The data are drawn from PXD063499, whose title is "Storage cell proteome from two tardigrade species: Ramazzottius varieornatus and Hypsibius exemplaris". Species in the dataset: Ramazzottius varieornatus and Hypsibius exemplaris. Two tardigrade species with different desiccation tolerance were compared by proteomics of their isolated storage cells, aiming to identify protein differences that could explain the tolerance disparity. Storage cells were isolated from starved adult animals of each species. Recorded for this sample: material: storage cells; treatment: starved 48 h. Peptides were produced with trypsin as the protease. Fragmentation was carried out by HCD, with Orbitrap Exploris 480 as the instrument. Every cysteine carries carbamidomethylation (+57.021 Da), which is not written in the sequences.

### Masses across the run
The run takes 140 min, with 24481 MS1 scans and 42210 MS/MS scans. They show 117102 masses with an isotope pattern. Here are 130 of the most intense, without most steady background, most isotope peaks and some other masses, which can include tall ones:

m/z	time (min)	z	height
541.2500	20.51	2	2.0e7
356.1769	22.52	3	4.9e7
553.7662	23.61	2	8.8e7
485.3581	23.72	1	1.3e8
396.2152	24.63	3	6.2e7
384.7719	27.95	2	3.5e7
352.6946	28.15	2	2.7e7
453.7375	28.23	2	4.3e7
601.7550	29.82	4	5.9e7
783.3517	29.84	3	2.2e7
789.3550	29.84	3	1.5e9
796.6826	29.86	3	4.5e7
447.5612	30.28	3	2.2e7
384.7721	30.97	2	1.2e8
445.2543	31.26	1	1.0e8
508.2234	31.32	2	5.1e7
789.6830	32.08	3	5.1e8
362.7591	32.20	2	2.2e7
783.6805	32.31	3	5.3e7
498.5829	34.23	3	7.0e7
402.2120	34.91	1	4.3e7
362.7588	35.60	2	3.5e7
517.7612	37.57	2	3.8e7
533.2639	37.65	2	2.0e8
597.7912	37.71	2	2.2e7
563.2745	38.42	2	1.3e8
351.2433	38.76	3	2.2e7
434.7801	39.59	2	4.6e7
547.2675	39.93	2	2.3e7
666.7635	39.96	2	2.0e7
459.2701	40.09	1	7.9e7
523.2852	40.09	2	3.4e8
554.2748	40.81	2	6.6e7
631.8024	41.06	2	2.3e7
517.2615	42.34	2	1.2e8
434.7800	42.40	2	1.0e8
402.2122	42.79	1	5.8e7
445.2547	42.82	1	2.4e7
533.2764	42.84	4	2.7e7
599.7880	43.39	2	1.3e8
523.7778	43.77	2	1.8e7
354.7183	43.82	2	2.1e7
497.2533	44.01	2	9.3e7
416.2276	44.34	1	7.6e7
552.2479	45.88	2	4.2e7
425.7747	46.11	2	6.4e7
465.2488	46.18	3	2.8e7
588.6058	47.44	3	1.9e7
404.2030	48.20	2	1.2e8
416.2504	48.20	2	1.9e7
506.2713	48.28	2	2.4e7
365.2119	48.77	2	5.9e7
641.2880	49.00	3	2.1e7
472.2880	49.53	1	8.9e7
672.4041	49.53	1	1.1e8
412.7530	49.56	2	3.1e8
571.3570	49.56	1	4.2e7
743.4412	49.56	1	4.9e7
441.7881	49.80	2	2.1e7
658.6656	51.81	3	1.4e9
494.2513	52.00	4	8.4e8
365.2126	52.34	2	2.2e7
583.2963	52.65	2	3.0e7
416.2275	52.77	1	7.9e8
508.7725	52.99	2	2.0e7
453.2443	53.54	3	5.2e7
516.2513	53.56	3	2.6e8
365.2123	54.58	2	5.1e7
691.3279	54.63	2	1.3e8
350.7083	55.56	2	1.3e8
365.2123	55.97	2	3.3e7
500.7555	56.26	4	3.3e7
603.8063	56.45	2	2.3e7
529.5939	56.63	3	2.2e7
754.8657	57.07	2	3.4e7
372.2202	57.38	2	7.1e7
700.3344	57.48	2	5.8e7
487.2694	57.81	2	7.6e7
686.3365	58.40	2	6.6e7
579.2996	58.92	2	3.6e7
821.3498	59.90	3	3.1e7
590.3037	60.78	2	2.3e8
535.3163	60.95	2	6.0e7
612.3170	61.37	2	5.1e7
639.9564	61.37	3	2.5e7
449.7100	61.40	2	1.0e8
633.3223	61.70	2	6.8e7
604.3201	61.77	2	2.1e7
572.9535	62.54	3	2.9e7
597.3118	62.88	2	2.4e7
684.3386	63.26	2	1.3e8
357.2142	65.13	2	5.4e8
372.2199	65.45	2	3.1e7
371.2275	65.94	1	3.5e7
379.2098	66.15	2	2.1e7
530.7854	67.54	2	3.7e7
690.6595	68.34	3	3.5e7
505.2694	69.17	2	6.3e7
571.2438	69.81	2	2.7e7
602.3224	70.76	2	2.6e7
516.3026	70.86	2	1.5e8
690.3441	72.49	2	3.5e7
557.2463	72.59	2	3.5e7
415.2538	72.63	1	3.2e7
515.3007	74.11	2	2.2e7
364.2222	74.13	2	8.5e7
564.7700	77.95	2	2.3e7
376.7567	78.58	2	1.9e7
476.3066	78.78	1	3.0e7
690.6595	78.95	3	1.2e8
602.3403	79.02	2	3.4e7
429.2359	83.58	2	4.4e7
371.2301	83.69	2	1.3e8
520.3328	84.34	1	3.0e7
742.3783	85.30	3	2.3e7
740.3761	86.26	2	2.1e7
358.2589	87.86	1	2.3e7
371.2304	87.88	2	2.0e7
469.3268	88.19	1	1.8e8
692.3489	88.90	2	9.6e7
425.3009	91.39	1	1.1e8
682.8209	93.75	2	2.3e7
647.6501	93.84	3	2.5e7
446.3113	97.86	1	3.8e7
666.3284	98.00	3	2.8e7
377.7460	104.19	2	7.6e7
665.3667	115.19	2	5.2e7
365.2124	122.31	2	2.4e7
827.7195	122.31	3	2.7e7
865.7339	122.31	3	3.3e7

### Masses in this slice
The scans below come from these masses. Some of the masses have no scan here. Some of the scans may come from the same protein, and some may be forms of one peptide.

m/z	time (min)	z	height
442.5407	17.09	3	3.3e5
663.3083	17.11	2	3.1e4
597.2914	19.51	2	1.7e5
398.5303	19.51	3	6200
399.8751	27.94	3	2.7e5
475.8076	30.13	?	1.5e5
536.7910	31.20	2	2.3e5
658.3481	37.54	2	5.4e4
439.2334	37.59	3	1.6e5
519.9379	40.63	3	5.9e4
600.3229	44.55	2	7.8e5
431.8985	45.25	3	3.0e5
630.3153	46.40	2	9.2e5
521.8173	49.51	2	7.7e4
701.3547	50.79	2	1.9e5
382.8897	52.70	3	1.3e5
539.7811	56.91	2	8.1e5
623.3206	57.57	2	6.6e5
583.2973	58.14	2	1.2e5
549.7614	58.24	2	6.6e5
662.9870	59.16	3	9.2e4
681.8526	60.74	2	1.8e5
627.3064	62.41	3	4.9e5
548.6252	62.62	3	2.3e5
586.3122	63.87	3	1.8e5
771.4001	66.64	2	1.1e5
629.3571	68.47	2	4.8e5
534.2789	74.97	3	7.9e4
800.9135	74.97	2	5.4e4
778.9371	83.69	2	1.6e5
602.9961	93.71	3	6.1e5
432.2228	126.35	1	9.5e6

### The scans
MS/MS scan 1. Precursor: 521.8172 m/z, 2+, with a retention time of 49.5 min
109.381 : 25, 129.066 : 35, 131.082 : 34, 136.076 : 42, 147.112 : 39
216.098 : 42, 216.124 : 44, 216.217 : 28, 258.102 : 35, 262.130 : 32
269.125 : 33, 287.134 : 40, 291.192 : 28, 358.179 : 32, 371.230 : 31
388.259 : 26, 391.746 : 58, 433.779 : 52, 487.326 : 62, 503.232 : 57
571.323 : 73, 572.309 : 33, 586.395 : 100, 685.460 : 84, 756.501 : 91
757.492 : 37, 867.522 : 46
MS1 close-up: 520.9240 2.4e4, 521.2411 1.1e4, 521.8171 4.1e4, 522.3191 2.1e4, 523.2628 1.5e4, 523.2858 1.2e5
Best hit: ASQAVVVQLK (99%)
Peak labels: [(131.082, "a_2"), (147.112, "y_1"), (216.098, "SQ internal"), (269.125, "b_3-H2O"), (287.134, "b_3"), (358.179, "b_4"), (371.230, "y_3-NH3"), (388.259, "y_3"), (487.326, "y_4"), (586.395, "y_5"), (685.460, "y_6"), (756.501, "y_7"), (867.522, "y_8-NH3")]

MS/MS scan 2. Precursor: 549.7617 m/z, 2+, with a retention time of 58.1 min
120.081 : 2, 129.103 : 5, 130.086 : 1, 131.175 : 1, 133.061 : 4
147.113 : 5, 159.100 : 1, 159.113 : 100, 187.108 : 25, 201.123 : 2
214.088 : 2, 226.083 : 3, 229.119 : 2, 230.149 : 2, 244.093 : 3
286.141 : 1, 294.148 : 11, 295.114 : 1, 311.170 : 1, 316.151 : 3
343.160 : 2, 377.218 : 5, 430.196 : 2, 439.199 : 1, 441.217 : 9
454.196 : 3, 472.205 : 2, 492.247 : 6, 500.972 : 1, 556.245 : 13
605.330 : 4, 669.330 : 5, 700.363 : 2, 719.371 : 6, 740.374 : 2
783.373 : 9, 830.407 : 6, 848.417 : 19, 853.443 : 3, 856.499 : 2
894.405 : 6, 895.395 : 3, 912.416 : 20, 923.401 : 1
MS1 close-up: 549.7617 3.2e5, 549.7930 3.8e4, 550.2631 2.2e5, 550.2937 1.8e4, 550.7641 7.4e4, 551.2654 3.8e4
Best hit: SVENLDFM[Oxidation]K (99%)
Peak labels: [(120.081, "immonium F"), (129.103, "y_1-H2O"), (130.086, "y_1-NH3"), (147.113, "y_1"), (159.113, "a_2"), (187.108, "b_2"), (201.123, "VE-CO internal"), (226.083, "EN-H2O internal"), (229.119, "VE internal"), (230.149, "y_2-CH4SO"), (244.093, "EN internal"), (294.148, "y_2"), (295.114, "FM[Oxidation] internal"), (316.151, "b_3"), (343.160, "VEN internal"), (377.218, "y_3-CH4SO"), (430.196, "b_4"), (441.217, "y_3"), (472.205, "ENLD internal"), (492.247, "y_4-CH4SO"), (556.245, "y_4"), (605.330, "y_5-CH4SO"), (669.330, "y_5"), (719.371, "y_6-CH4SO"), (783.373, "y_6"), (848.417, "y_7-CH4SO"), (894.405, "y_7-H2O"), (895.395, "y_7-NH3"), (912.416, "y_7")]

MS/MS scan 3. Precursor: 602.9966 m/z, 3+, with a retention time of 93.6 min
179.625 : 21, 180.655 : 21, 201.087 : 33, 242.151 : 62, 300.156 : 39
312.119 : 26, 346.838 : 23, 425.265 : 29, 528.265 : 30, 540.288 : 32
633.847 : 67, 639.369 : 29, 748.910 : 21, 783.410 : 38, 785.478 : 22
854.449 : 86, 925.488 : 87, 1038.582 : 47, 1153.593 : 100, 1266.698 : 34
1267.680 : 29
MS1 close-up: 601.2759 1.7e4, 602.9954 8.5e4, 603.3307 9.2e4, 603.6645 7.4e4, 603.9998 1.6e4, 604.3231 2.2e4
Best hit: IQAEVIDLASQVDHLR (99%)
Peak labels: [(201.087, "AE internal"), (242.151, "b_2"), (300.156, "AEV internal"), (425.265, "y_3"), (540.288, "y_4"), (633.847, "y_11++"), (639.369, "y_5"), (783.410, "y_14++"), (854.449, "y_7"), (925.488, "y_8"), (1038.582, "y_9"), (1153.593, "y_10"), (1266.698, "y_11"), (1267.680, "b_12")]

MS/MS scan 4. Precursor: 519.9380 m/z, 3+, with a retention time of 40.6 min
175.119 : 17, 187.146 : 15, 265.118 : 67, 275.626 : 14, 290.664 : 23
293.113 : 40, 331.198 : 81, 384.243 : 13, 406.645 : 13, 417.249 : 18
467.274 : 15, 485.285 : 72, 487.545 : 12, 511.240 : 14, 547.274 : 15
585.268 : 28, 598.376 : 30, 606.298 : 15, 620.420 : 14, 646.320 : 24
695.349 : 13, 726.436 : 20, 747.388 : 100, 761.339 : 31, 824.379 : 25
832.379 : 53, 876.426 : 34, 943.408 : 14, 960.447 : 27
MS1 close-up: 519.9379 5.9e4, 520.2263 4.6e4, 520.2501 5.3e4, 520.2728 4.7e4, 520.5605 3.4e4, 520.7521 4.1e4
Best hit: RVQTLQADNDELR (99%)
Peak labels: [(175.119, "y_1"), (384.243, "b_3"), (417.249, "y_3"), (467.274, "b_4-H2O"), (485.285, "b_4"), (598.376, "b_5"), (646.320, "y_5"), (726.436, "b_6"), (761.339, "y_6"), (832.379, "y_7"), (943.408, "y_8-NH3"), (960.447, "y_8")]

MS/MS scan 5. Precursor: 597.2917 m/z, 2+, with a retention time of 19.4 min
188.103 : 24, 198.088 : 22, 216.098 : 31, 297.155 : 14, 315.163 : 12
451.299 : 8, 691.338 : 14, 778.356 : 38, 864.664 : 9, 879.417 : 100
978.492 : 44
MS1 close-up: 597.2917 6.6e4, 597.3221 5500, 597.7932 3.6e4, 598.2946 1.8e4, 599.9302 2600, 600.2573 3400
Best hit: NTVTSTSSSGPR (90%)
Peak labels: [(188.103, "a_2"), (198.088, "b_2-H2O"), (216.098, "b_2"), (297.155, "b_3-H2O"), (315.163, "b_3"), (691.338, "b_7"), (778.356, "b_8"), (879.417, "y_9"), (978.492, "y_10")]

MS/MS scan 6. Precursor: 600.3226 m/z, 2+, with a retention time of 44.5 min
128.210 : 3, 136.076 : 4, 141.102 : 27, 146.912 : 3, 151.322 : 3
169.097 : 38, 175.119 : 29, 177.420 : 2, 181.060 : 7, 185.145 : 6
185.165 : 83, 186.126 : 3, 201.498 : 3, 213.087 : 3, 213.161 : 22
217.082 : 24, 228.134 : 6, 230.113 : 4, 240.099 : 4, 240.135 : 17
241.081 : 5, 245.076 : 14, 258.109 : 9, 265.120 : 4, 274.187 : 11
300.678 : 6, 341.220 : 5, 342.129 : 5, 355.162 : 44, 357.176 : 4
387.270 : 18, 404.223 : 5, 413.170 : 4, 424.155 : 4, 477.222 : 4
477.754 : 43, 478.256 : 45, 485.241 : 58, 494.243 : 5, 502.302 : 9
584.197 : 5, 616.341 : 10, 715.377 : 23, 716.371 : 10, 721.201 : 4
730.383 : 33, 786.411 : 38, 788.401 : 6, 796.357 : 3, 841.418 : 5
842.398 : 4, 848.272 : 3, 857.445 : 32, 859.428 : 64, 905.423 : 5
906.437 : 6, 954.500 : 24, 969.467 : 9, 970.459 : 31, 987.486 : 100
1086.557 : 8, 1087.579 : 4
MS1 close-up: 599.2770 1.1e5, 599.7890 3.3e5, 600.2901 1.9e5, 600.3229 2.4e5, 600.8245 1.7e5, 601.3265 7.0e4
Best hit: LVQENNDLVR (99%)
Peak labels: [(175.119, "y_1"), (185.165, "a_2"), (213.161, "b_2"), (228.134, "VQ internal"), (230.113, "QE-CO internal"), (240.099, "QE-H2O internal"), (258.109, "QE internal"), (274.187, "y_2"), (341.220, "b_3"), (357.176, "VQE internal"), (387.270, "y_3"), (485.241, "y_8-H2O++"), (494.243, "y_8++"), (502.302, "y_4"), (616.341, "y_5"), (730.383, "y_6"), (796.357, "b_7-NH3"), (841.418, "y_7-H2O"), (842.398, "y_7-NH3"), (859.428, "y_7"), (969.467, "y_8-H2O"), (970.459, "y_8-NH3"), (987.486, "y_8"), (1086.557, "y_9")]

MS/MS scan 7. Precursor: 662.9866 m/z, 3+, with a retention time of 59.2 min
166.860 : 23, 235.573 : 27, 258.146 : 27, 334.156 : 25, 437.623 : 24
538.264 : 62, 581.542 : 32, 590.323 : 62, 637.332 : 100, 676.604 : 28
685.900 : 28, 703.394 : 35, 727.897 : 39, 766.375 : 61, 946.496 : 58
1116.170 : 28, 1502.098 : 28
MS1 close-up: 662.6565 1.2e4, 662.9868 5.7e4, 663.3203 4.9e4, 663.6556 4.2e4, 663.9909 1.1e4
Best hit: HGETLVEM[Oxidation]QDQIDSLQK (90%)
Peak labels: [(258.146, "y_2-NH3"), (538.264, "b_5"), (590.323, "y_5"), (637.332, "b_6"), (703.394, "y_6"), (766.375, "b_7"), (946.496, "y_8")]

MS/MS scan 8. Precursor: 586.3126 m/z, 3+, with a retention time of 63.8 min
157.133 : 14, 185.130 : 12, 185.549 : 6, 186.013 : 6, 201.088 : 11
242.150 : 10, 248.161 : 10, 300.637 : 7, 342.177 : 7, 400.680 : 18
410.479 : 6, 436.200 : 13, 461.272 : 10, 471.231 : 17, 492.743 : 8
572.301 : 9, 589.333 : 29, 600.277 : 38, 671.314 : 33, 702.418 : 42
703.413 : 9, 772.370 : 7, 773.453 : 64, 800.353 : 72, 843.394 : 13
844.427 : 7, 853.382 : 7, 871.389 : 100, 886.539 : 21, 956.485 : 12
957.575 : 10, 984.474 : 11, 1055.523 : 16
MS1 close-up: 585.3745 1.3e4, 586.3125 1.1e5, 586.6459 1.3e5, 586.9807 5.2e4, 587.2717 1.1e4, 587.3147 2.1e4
Best hit: RQADEAEALALQNVTK (99%)
Peak labels: [(157.133, "AL-CO internal"), (185.130, "AL internal"), (201.088, "EA internal"), (242.150, "LQ internal"), (248.161, "y_2"), (300.637, "b_5++"), (342.177, "QNV internal"), (400.680, "b_7++"), (436.200, "b_8++"), (461.272, "y_4"), (471.231, "b_4"), (492.743, "b_9++"), (572.301, "y_5-NH3"), (589.333, "y_5"), (600.277, "b_5"), (671.314, "b_6"), (702.418, "y_6"), (773.453, "y_7"), (800.353, "b_7"), (843.394, "a_8"), (853.382, "b_8-H2O"), (871.389, "b_8"), (886.539, "y_8"), (956.485, "a_9"), (957.575, "y_9"), (984.474, "b_9"), (1055.523, "b_10")]

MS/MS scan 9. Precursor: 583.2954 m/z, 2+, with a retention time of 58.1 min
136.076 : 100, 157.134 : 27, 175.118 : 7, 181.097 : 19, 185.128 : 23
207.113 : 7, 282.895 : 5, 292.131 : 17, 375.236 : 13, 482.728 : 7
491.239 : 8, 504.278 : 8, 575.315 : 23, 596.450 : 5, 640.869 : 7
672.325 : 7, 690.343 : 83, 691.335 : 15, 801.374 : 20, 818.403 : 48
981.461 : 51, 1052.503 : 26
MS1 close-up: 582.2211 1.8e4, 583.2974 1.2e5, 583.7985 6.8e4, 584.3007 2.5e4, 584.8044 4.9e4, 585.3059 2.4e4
Best hit: LAYQDAESLR (99%)
Peak labels: [(136.076, "immonium Y"), (157.134, "a_2"), (175.118, "y_1"), (185.128, "b_2"), (292.131, "YQ internal"), (375.236, "y_3"), (482.728, "y_8-NH3++"), (491.239, "y_8++"), (504.278, "y_4"), (575.315, "y_5"), (672.325, "y_6-H2O"), (690.343, "y_6"), (801.374, "y_7-NH3"), (818.403, "y_7"), (981.461, "y_8"), (1052.503, "y_9")]

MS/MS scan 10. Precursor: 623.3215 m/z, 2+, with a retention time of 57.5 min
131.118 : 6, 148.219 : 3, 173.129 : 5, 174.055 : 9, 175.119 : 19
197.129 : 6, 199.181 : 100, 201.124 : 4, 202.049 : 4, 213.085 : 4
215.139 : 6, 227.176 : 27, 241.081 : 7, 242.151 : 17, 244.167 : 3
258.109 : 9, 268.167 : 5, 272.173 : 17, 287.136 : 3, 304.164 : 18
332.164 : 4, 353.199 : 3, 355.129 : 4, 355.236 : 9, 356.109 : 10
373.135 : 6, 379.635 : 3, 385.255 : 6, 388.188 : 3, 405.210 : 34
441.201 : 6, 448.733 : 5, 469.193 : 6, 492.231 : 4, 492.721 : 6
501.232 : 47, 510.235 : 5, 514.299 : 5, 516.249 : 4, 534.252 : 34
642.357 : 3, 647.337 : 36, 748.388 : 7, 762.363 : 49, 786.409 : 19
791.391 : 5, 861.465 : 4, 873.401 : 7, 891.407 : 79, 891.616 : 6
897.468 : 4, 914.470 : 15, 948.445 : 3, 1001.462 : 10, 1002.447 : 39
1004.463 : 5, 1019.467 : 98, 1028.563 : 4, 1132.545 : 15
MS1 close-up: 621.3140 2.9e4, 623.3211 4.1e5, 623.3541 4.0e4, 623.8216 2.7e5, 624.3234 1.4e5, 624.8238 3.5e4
Best hit: LLQEDLETER (99%)
Peak labels: [(175.119, "y_1"), (199.181, "a_2"), (227.176, "b_2"), (242.151, "LQ internal"), (258.109, "QE internal"), (287.136, "y_2-NH3"), (304.164, "y_2"), (355.236, "b_3"), (373.135, "QED internal"), (405.210, "y_3"), (501.232, "y_8-H2O++"), (510.235, "y_8++"), (534.252, "y_4"), (647.337, "y_5"), (762.363, "y_6"), (873.401, "y_7-H2O"), (891.407, "y_7"), (1001.462, "y_8-H2O"), (1002.447, "y_8-NH3"), (1019.467, "y_8"), (1132.545, "y_9")]

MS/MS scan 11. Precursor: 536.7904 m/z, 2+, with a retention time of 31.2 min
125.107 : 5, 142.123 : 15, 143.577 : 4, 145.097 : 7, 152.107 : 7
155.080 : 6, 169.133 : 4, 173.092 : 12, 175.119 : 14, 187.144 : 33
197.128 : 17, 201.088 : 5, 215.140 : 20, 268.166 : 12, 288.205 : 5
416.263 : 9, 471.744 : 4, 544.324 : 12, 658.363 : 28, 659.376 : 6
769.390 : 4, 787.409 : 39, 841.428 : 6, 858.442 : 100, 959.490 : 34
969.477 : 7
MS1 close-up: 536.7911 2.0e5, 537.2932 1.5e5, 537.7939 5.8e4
Best hit: LTAENQQIR (99%)
Peak labels: [(145.097, "TA-CO internal"), (173.092, "TA internal"), (175.119, "y_1"), (187.144, "a_2"), (197.128, "b_2-H2O"), (201.088, "AE internal"), (215.140, "b_2"), (268.166, "b_3-H2O"), (288.205, "y_2"), (416.263, "y_3"), (471.744, "y_8-NH3++"), (544.324, "y_4"), (658.363, "y_5"), (769.390, "y_6-H2O"), (787.409, "y_6"), (841.428, "y_7-NH3"), (858.442, "y_7"), (959.490, "y_8")]

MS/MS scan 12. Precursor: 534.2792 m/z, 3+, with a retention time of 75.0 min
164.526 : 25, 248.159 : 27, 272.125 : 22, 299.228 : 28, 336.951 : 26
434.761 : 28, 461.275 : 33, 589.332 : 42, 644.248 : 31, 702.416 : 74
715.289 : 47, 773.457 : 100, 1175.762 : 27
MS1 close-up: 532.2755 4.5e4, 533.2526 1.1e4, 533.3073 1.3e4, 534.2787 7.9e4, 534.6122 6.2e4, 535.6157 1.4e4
Relative to scan 8, this peptide measures about 156.10 Da lighter. Shared peaks include scan 8's y_2, y_4, y_5, y_6 and y_7. Shifted by that mass: scan 8's b_7 to 644.248 (b_6 here), b_8 to 715.289 (b_7 here).
Best hit: QADEAEALALQNVTK (99%)
Peak labels: [(248.159, "y_2"), (272.125, "AEA internal"), (434.761, "y_8-H2O++"), (461.275, "y_4"), (589.332, "y_5"), (644.248, "b_6"), (702.416, "y_6"), (715.289, "b_7"), (773.457, "y_7")]

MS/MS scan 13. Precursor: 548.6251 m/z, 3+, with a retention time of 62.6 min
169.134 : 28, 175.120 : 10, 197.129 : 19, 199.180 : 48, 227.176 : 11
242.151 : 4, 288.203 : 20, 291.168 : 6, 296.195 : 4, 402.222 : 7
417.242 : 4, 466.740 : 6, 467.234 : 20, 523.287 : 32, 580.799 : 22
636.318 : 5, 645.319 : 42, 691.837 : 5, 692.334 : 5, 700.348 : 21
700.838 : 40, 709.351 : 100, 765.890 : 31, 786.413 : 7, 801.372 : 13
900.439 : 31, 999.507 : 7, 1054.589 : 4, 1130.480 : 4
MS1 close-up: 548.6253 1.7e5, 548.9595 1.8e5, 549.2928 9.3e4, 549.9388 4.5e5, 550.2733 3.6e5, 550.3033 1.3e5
Compared with scan 10, this peptide measures about 398.23 Da heavier. The peaks in common include that scan's b_2 and y_1. Moved by the same mass, divided by the ion's charge: that scan's y_8++ to 709.351 (y_11++ here).
Best hit: LLQEDLETERELR (99%)
Peak labels: [(175.120, "y_1"), (199.180, "a_2"), (227.176, "b_2"), (242.151, "LQ internal"), (288.203, "y_2"), (402.222, "y_6++"), (417.242, "y_3"), (466.740, "y_7++"), (523.287, "y_8++"), (580.799, "y_9++"), (636.318, "y_10-H2O++"), (645.319, "y_10++"), (700.348, "y_11-H2O++"), (700.838, "y_11-NH3++"), (709.351, "y_11++"), (765.890, "y_12++"), (786.413, "y_6-NH3")]

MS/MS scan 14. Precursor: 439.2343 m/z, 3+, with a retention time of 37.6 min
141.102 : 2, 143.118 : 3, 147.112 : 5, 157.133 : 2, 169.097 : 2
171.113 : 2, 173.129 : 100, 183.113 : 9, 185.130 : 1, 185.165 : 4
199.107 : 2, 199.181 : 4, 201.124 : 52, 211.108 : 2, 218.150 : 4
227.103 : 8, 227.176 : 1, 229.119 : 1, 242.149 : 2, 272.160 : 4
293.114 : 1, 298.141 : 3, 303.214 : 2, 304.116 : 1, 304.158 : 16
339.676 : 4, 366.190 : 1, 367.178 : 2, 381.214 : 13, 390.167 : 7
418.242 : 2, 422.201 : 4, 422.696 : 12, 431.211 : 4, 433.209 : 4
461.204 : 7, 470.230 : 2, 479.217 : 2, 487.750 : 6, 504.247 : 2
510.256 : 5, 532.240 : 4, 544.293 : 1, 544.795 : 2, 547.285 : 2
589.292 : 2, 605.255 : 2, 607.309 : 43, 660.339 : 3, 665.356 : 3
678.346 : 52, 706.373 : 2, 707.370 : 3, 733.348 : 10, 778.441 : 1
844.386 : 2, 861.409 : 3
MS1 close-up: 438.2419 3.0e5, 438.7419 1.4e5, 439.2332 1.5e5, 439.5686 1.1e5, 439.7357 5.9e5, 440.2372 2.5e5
Best hit: EVLLQGEEDRK (95%)
Peak labels: [(147.112, "y_1"), (201.124, "a_2"), (211.108, "b_2-H2O"), (229.119, "b_2"), (303.214, "y_2"), (367.178, "y_6++"), (418.242, "y_3"), (422.201, "y_7-H2O++"), (422.696, "y_7-NH3++"), (431.211, "y_7++"), (487.750, "y_8++"), (544.293, "y_9++"), (547.285, "y_4"), (733.348, "y_6"), (844.386, "y_7-NH3"), (861.409, "y_7")]

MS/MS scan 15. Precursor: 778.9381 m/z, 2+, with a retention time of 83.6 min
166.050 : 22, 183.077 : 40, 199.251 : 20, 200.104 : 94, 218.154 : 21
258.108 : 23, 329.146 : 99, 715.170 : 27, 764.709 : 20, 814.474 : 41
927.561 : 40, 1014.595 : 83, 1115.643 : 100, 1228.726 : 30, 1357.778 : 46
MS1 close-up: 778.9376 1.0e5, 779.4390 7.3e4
Best hit: AQELTSLNANLLAAK (99%)
Peak labels: [(183.077, "b_2-NH3"), (200.104, "b_2"), (218.154, "y_2"), (258.108, "QE internal"), (329.146, "b_3"), (814.474, "y_8"), (927.561, "y_9"), (1014.595, "y_10"), (1115.643, "y_11"), (1228.726, "y_12"), (1357.778, "y_13")]

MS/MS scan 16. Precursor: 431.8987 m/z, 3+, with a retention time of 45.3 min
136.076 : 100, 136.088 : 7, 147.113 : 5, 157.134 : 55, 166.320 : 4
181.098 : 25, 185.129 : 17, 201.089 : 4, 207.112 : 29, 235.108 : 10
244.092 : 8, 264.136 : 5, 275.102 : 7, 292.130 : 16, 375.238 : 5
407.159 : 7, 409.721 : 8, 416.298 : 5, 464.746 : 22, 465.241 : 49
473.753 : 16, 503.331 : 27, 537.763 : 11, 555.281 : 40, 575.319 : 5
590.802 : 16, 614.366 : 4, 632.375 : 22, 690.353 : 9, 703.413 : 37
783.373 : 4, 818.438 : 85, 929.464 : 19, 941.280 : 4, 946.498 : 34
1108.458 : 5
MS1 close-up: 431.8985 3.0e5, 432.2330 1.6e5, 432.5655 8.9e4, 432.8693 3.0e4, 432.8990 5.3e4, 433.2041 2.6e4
Relative to scan 9, this peptide measures about 128.10 Da heavier. Recurring here: that scan's b_2. Moved by the same mass: scan 9's y_3 to 503.331 (y_4 here), y_4 to 632.375 (y_5 here), y_5 to 703.413 (y_6 here), y_6 to 818.438 (y_7 here), y_7 to 946.498 (y_8 here).
Best hit: LAYQDAESLRK (99%)
Peak labels: [(136.076, "immonium Y"), (147.113, "y_1"), (157.134, "a_2"), (185.129, "b_2"), (201.089, "AE internal"), (207.112, "AY-CO internal"), (235.108, "AY internal"), (244.092, "QD internal"), (264.136, "YQ-CO internal"), (292.130, "YQ internal"), (407.159, "YQD internal"), (409.721, "y_7++"), (416.298, "y_3"), (464.746, "y_8-H2O++"), (465.241, "y_8-NH3++"), (473.753, "y_8++"), (503.331, "y_4"), (555.281, "y_9++"), (590.802, "y_10++"), (614.366, "y_5-H2O"), (632.375, "y_5"), (703.413, "y_6"), (818.438, "y_7"), (929.464, "y_8-NH3"), (946.498, "y_8")]

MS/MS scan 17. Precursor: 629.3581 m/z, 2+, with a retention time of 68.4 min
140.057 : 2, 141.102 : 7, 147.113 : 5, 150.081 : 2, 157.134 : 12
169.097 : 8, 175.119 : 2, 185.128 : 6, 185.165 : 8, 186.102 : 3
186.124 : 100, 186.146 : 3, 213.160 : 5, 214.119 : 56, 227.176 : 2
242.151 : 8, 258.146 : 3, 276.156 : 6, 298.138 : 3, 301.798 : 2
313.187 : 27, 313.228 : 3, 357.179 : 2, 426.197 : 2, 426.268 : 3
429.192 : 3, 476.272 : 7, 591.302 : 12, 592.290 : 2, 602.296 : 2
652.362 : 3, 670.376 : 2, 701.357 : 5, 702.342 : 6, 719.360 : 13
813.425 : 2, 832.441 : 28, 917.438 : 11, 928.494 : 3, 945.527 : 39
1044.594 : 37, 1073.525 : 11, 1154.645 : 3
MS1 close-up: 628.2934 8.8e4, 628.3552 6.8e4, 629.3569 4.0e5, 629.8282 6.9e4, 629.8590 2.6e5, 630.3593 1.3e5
Best hit: NVVLLQDTVEK (99%)
Peak labels: [(147.113, "y_1"), (185.165, "VL-CO internal"), (186.124, "a_2"), (213.160, "VL internal"), (214.119, "b_2"), (227.176, "LL internal"), (242.151, "LQ internal"), (258.146, "y_2-H2O"), (276.156, "y_2"), (313.187, "b_3"), (357.179, "LQD internal"), (426.268, "b_4"), (476.272, "y_4"), (591.302, "y_5"), (719.360, "y_6"), (832.441, "y_7"), (928.494, "y_8-NH3"), (945.527, "y_8"), (1044.594, "y_9")]

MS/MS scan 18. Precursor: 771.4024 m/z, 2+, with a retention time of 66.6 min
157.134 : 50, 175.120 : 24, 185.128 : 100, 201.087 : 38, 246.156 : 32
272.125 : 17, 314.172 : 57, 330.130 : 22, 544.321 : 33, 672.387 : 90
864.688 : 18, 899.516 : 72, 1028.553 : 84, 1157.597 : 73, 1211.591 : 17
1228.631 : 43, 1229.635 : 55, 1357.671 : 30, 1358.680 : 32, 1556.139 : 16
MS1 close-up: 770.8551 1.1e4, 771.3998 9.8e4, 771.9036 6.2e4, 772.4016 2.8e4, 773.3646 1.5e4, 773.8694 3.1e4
Best hit: LAEAEEQVQNAIAR (99%)
Peak labels: [(157.134, "a_2"), (175.120, "y_1"), (185.128, "b_2"), (201.087, "AE internal"), (246.156, "y_2"), (272.125, "AEA internal"), (314.172, "b_3"), (330.130, "EAE internal"), (544.321, "y_5"), (672.387, "y_6"), (899.516, "y_8"), (1028.553, "y_9"), (1157.597, "y_10"), (1211.591, "y_11-NH3"), (1228.631, "y_11"), (1229.635, "y_11 13C"), (1357.671, "y_12"), (1358.680, "y_12 13C")]

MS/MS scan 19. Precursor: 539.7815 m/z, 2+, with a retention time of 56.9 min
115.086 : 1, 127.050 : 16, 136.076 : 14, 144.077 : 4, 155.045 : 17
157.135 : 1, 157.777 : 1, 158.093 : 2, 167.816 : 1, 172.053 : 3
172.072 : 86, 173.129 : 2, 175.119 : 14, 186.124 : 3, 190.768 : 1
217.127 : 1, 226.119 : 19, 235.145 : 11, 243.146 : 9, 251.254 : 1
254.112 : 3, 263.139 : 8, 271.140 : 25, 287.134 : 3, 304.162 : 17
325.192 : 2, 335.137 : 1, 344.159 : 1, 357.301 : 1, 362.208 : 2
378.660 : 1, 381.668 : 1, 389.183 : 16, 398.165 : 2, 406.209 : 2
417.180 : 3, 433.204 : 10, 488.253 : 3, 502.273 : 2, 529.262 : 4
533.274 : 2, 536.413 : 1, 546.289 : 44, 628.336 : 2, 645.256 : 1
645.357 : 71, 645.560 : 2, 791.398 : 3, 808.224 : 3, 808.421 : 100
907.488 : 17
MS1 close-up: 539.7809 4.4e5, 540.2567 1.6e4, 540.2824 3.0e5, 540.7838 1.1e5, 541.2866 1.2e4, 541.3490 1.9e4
Best hit: GNVYVLEER (99%)
Peak labels: [(136.076, "immonium Y"), (144.077, "a_2"), (155.045, "b_2-NH3"), (158.093, "y_1-NH3"), (172.072, "b_2"), (175.119, "y_1"), (235.145, "VY-CO internal"), (243.146, "a_3"), (254.112, "b_3-NH3"), (263.139, "VY internal"), (271.140, "b_3"), (287.134, "y_2-NH3"), (304.162, "y_2"), (362.208, "VYV internal"), (417.180, "b_4-NH3"), (433.204, "y_3"), (529.262, "y_4-NH3"), (533.274, "b_5"), (546.289, "y_4"), (645.357, "y_5"), (791.398, "y_6-NH3"), (808.421, "y_6"), (907.488, "y_7")]

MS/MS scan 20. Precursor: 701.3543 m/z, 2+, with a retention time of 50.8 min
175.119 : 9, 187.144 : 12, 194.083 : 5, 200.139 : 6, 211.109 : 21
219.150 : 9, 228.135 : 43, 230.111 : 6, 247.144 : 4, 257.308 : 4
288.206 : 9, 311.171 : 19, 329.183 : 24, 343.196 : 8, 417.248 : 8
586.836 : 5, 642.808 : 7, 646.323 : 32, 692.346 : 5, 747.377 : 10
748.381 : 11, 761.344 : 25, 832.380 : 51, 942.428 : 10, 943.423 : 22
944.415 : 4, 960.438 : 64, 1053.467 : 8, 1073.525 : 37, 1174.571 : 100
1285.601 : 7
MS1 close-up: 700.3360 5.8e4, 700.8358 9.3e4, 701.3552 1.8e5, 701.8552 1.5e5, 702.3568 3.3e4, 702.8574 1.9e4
Compared with scan 4, this peptide measures about 156.10 Da lighter. Shared peaks include that scan's y_1, y_3, y_5, y_6, y_7 and y_8. Shifted by that mass: scan 4's b_4 to 329.183 (b_3 here).
Best hit: VQTLQADNDELR (99%)
Peak labels: [(175.119, "y_1"), (200.139, "a_2"), (211.109, "b_2-NH3"), (228.135, "b_2"), (288.206, "y_2"), (311.171, "b_3-H2O"), (329.183, "b_3"), (343.196, "QTL internal"), (417.248, "y_3"), (642.808, "y_11-H2O++"), (646.323, "y_5"), (692.346, "p-H2O++"), (761.344, "y_6"), (832.380, "y_7"), (942.428, "y_8-H2O"), (960.438, "y_8"), (1073.525, "y_9"), (1174.571, "y_10"), (1285.601, "y_11-NH3")]

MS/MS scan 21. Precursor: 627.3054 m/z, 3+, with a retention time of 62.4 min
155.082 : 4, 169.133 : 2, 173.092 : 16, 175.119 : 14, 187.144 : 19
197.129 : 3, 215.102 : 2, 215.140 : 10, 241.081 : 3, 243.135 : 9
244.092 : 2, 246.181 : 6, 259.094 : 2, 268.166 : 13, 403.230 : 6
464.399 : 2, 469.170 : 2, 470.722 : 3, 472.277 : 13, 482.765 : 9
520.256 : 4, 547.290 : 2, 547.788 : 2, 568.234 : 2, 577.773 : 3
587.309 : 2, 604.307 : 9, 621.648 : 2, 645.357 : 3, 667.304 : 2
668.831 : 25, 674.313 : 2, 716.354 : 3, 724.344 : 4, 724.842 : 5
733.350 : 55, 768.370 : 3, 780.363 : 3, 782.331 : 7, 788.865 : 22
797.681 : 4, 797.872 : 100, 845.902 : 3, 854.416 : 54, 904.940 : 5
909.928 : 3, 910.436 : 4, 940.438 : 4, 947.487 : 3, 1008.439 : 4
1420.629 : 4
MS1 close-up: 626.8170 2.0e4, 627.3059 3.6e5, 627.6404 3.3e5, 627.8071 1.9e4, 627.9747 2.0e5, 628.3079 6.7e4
Best hit: ATIEEENEYRLEVER (99%)
Peak labels: [(155.082, "b_2-H2O"), (173.092, "b_2"), (175.119, "y_1"), (187.144, "TI-CO internal"), (197.129, "TI-H2O internal"), (215.140, "TI internal"), (241.081, "EE-H2O internal"), (243.135, "IE internal"), (244.092, "EN internal"), (259.094, "EE internal"), (268.166, "b_3-H2O"), (403.230, "y_3"), (482.765, "y_7++"), (547.290, "y_8++"), (547.788, "y_8++ 13C"), (604.307, "y_9++"), (645.357, "y_5"), (668.831, "y_10++"), (724.344, "y_11-H2O++"), (724.842, "y_11-NH3++"), (733.350, "y_11++"), (780.363, "b_13-NH3++"), (797.872, "y_12++"), (845.902, "y_13-NH3++"), (854.416, "y_13++"), (904.940, "y_14++"), (947.487, "y_7-NH3")]

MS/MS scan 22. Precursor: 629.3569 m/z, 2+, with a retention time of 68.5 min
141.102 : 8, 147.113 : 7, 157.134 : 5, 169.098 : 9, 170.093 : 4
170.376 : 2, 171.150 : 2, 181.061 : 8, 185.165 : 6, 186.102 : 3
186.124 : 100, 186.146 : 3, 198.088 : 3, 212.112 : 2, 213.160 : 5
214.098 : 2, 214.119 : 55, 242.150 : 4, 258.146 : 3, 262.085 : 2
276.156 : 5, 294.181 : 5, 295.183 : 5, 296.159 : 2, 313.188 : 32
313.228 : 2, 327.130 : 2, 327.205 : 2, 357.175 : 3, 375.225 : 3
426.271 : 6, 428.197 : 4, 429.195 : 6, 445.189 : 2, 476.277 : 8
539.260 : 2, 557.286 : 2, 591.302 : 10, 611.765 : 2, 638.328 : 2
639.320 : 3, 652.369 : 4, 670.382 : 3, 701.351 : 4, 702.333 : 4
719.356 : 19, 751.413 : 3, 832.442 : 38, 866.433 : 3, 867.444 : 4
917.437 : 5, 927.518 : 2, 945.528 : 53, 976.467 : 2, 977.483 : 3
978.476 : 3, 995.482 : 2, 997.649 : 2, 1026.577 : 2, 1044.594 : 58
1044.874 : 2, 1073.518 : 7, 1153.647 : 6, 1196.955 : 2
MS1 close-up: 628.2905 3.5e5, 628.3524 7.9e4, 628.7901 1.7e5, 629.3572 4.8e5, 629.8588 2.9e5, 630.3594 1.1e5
Same precursor as scan 17 and at about the same time. Shared peaks include scan 17's y_1, y_2, y_4, y_5, y_6, y_7, y_8 and y_9.
Best hit: NVVLLQDTVEK (99%)
Peak labels: [(147.113, "y_1"), (185.165, "VL-CO internal"), (186.124, "a_2"), (213.160, "VL internal"), (214.119, "b_2"), (242.150, "LQ internal"), (258.146, "y_2-H2O"), (276.156, "y_2"), (296.159, "b_3-NH3"), (313.188, "b_3"), (357.175, "LQD internal"), (375.225, "y_3"), (426.271, "b_4"), (476.277, "y_4"), (591.302, "y_5"), (701.351, "y_6-H2O"), (702.333, "y_6-NH3"), (719.356, "y_6"), (832.442, "y_7"), (927.518, "y_8-H2O"), (945.528, "y_8"), (1026.577, "y_9-H2O"), (1044.594, "y_9")]

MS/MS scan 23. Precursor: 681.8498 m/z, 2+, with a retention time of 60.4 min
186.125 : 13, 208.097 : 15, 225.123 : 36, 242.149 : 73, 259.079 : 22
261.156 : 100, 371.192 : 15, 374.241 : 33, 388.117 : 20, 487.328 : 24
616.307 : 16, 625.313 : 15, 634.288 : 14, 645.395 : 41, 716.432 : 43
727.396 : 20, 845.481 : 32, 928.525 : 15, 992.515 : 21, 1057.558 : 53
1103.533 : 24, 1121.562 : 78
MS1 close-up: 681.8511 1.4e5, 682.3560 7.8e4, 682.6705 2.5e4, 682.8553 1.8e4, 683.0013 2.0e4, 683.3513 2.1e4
Best hit: LQEM[Oxidation]EASALIGGK (99%)
Peak labels: [(186.125, "y_2-H2O"), (225.123, "b_2-NH3"), (242.149, "b_2"), (261.156, "y_3"), (371.192, "b_3"), (374.241, "y_4"), (487.328, "y_5"), (616.307, "y_12-H2O++"), (625.313, "y_12++"), (645.395, "y_7"), (716.432, "y_8"), (845.481, "y_9"), (992.515, "y_10"), (1057.558, "y_11-CH4SO"), (1103.533, "y_11-H2O"), (1121.562, "y_11")]

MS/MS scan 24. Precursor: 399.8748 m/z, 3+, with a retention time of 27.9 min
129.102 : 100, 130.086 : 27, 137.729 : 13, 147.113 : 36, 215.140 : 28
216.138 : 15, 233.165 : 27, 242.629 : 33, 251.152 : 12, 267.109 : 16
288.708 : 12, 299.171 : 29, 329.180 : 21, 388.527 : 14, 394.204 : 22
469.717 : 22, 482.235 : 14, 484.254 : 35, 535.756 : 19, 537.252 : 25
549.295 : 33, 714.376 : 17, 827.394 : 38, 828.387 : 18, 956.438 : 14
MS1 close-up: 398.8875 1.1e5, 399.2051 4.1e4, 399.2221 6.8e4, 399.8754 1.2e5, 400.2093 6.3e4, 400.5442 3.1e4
Best hit: KLEDDLHEAK (99%)
Peak labels: [(129.102, "y_1-H2O"), (130.086, "y_1-NH3"), (147.113, "y_1"), (242.629, "y_4++"), (251.152, "LH internal"), (267.109, "HE internal"), (299.171, "y_5++"), (329.180, "y_3-H2O"), (394.204, "p-NH3+++"), (469.717, "y_8-H2O++"), (482.235, "b_8-NH3++"), (484.254, "y_4"), (714.376, "b_6"), (827.394, "y_7"), (956.438, "y_8")]

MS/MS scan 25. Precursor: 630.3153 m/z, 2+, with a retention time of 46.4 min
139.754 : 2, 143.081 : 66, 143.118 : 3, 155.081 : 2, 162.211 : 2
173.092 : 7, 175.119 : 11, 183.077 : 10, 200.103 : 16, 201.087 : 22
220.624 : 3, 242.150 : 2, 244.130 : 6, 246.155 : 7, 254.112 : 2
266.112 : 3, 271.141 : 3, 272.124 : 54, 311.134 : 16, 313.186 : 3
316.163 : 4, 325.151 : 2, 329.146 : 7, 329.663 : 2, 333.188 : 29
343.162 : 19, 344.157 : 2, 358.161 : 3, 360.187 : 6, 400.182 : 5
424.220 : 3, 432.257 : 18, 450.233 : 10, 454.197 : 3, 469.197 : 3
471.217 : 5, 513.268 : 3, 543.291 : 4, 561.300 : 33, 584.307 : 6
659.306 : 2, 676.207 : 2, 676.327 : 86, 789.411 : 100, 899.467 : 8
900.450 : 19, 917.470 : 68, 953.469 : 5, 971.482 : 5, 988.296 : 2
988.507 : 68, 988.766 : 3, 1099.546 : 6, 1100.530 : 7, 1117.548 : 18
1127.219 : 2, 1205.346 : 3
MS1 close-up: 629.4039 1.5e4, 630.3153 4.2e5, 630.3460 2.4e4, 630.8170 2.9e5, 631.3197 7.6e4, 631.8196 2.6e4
Best hit: AAEAQLDEVSAR (99%)
Peak labels: [(143.081, "b_2"), (173.092, "AE-CO internal"), (175.119, "y_1"), (183.077, "AE-H2O internal"), (200.103, "AQ internal"), (201.087, "AE internal"), (242.150, "QL internal"), (244.130, "a_3"), (246.155, "y_2"), (254.112, "b_3-H2O"), (272.124, "b_3"), (311.134, "EAQ-H2O internal"), (313.186, "AQL internal"), (316.163, "y_3-NH3"), (325.151, "b_4-H2O"), (329.146, "EAQ internal"), (329.663, "y_6-H2O++"), (333.188, "y_3"), (343.162, "b_4"), (358.161, "LDE internal"), (400.182, "AEAQ internal"), (432.257, "y_4"), (450.233, "y_8-H2O++"), (454.197, "b_5-NH3"), (471.217, "b_5"), (543.291, "y_5-H2O"), (561.300, "y_5"), (584.307, "b_6"), (659.306, "y_6-NH3"), (676.327, "y_6"), (789.411, "y_7"), (899.467, "y_8-H2O"), (900.450, "y_8-NH3"), (917.470, "y_8"), (971.482, "y_9-NH3"), (988.507, "y_9"), (1099.546, "y_10-H2O"), (1100.530, "y_10-NH3"), (1117.548, "y_10")]

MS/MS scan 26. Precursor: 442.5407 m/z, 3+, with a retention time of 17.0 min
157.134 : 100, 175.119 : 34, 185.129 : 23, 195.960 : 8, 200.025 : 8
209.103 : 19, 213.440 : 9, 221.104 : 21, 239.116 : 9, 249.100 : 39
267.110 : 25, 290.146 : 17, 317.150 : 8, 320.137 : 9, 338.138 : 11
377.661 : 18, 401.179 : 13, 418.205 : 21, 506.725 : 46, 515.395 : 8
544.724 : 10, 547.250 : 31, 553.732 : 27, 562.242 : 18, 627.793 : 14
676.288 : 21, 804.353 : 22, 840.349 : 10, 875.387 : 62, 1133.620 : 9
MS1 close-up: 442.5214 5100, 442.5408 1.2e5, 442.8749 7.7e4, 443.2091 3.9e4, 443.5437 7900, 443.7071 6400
Best hit: ALEHAQEEQDR (99%)
Peak labels: [(157.134, "a_2"), (175.119, "y_1"), (185.129, "b_2"), (209.103, "HA internal"), (239.116, "EH-CO internal"), (249.100, "EH-H2O internal"), (267.110, "EH internal"), (290.146, "y_2"), (317.150, "b_6-NH3++"), (401.179, "y_3-NH3"), (418.205, "y_3"), (506.725, "y_8++"), (547.250, "y_4"), (562.242, "y_9-H2O++"), (627.793, "y_10++"), (676.288, "y_5"), (804.353, "y_6"), (875.387, "y_7")]

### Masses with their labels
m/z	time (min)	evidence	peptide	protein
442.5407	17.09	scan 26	ALEHAQEEQDR	Paramyosin (A0A1W0X882)
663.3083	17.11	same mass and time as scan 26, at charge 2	ALEHAQEEQDR	Paramyosin (A0A1W0X882)
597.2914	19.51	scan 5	NTVTSTSSSGPR	Paramyosin (A0A1W0X882)
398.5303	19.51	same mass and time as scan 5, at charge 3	NTVTSTSSSGPR	Paramyosin (A0A1W0X882)
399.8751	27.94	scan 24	KLEDDLHEAK	Paramyosin (A0A1W0X882)
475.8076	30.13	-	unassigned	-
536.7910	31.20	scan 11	LTAENQQIR	Paramyosin (A0A1W0X882)
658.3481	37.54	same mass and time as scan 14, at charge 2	EVLLQGEEDRK	Paramyosin (A0A1W0X882)
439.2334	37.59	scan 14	EVLLQGEEDRK	Paramyosin (A0A1W0X882)
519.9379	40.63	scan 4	RVQTLQADNDELR	Paramyosin (A0A1W0X882)
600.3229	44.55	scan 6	LVQENNDLVR	Paramyosin (A0A1W0X882)
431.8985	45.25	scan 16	LAYQDAESLRK	Paramyosin (A0A1W0X882)
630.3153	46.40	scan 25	AAEAQLDEVSAR	Paramyosin (A0A1W0X882)
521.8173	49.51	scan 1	ASQAVVVQLK	Paramyosin (A0A1W0X882)
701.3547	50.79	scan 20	VQTLQADNDELR	Paramyosin (A0A1W0X882)
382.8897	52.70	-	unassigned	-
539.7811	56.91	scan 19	GNVYVLEER	Paramyosin (A0A1W0X882)
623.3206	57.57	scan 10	LLQEDLETER	Paramyosin (A0A1W0X882)
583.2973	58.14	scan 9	LAYQDAESLR	Paramyosin (A0A1W0X882)
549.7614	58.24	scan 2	SVENLDFM[Oxidation]K	Paramyosin (A0A1W0X882)
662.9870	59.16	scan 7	HGETLVEM[Oxidation]QDQIDSLQK	Paramyosin (A0A1W0X882)
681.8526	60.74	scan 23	LQEM[Oxidation]EASALIGGK	Paramyosin (A0A1W0X882)
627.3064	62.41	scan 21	ATIEEENEYRLEVER	Paramyosin (A0A1W0X882)
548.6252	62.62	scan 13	LLQEDLETERELR	Paramyosin (A0A1W0X882)
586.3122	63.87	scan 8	RQADEAEALALQNVTK	Paramyosin (A0A1W0X882)
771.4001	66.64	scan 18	LAEAEEQVQNAIAR	Paramyosin (A0A1W0X882)
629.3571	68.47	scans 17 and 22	NVVLLQDTVEK	Paramyosin (A0A1W0X882)
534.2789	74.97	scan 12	QADEAEALALQNVTK	Paramyosin (A0A1W0X882)
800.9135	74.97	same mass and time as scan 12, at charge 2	QADEAEALALQNVTK	Paramyosin (A0A1W0X882)
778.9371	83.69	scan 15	AQELTSLNANLLAAK	Paramyosin (A0A1W0X882)
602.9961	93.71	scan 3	IQAEVIDLASQVDHLR	Paramyosin (A0A1W0X882)
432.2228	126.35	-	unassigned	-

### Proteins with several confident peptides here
- Scans 1, 2, 3, 4, 5, 6, 7, 8, 9, 10, 11, 12, 13, 14, 15, 16, 17, 18, 19, 20, 21, 22, 23, 24, 25 and 26: 25 peptides of Paramyosin (BV898_02601, A0A1W0X882). These scans cover residues 32-44, 111-127, 139-154, 195-204, 212-220, 260-274, 312-325, 391-400, 419-428, 457-467, 476-484, 593-605, 617-643, 681-691, 713-725, 765-786, 796-811 and 842-862 of its 871 residues.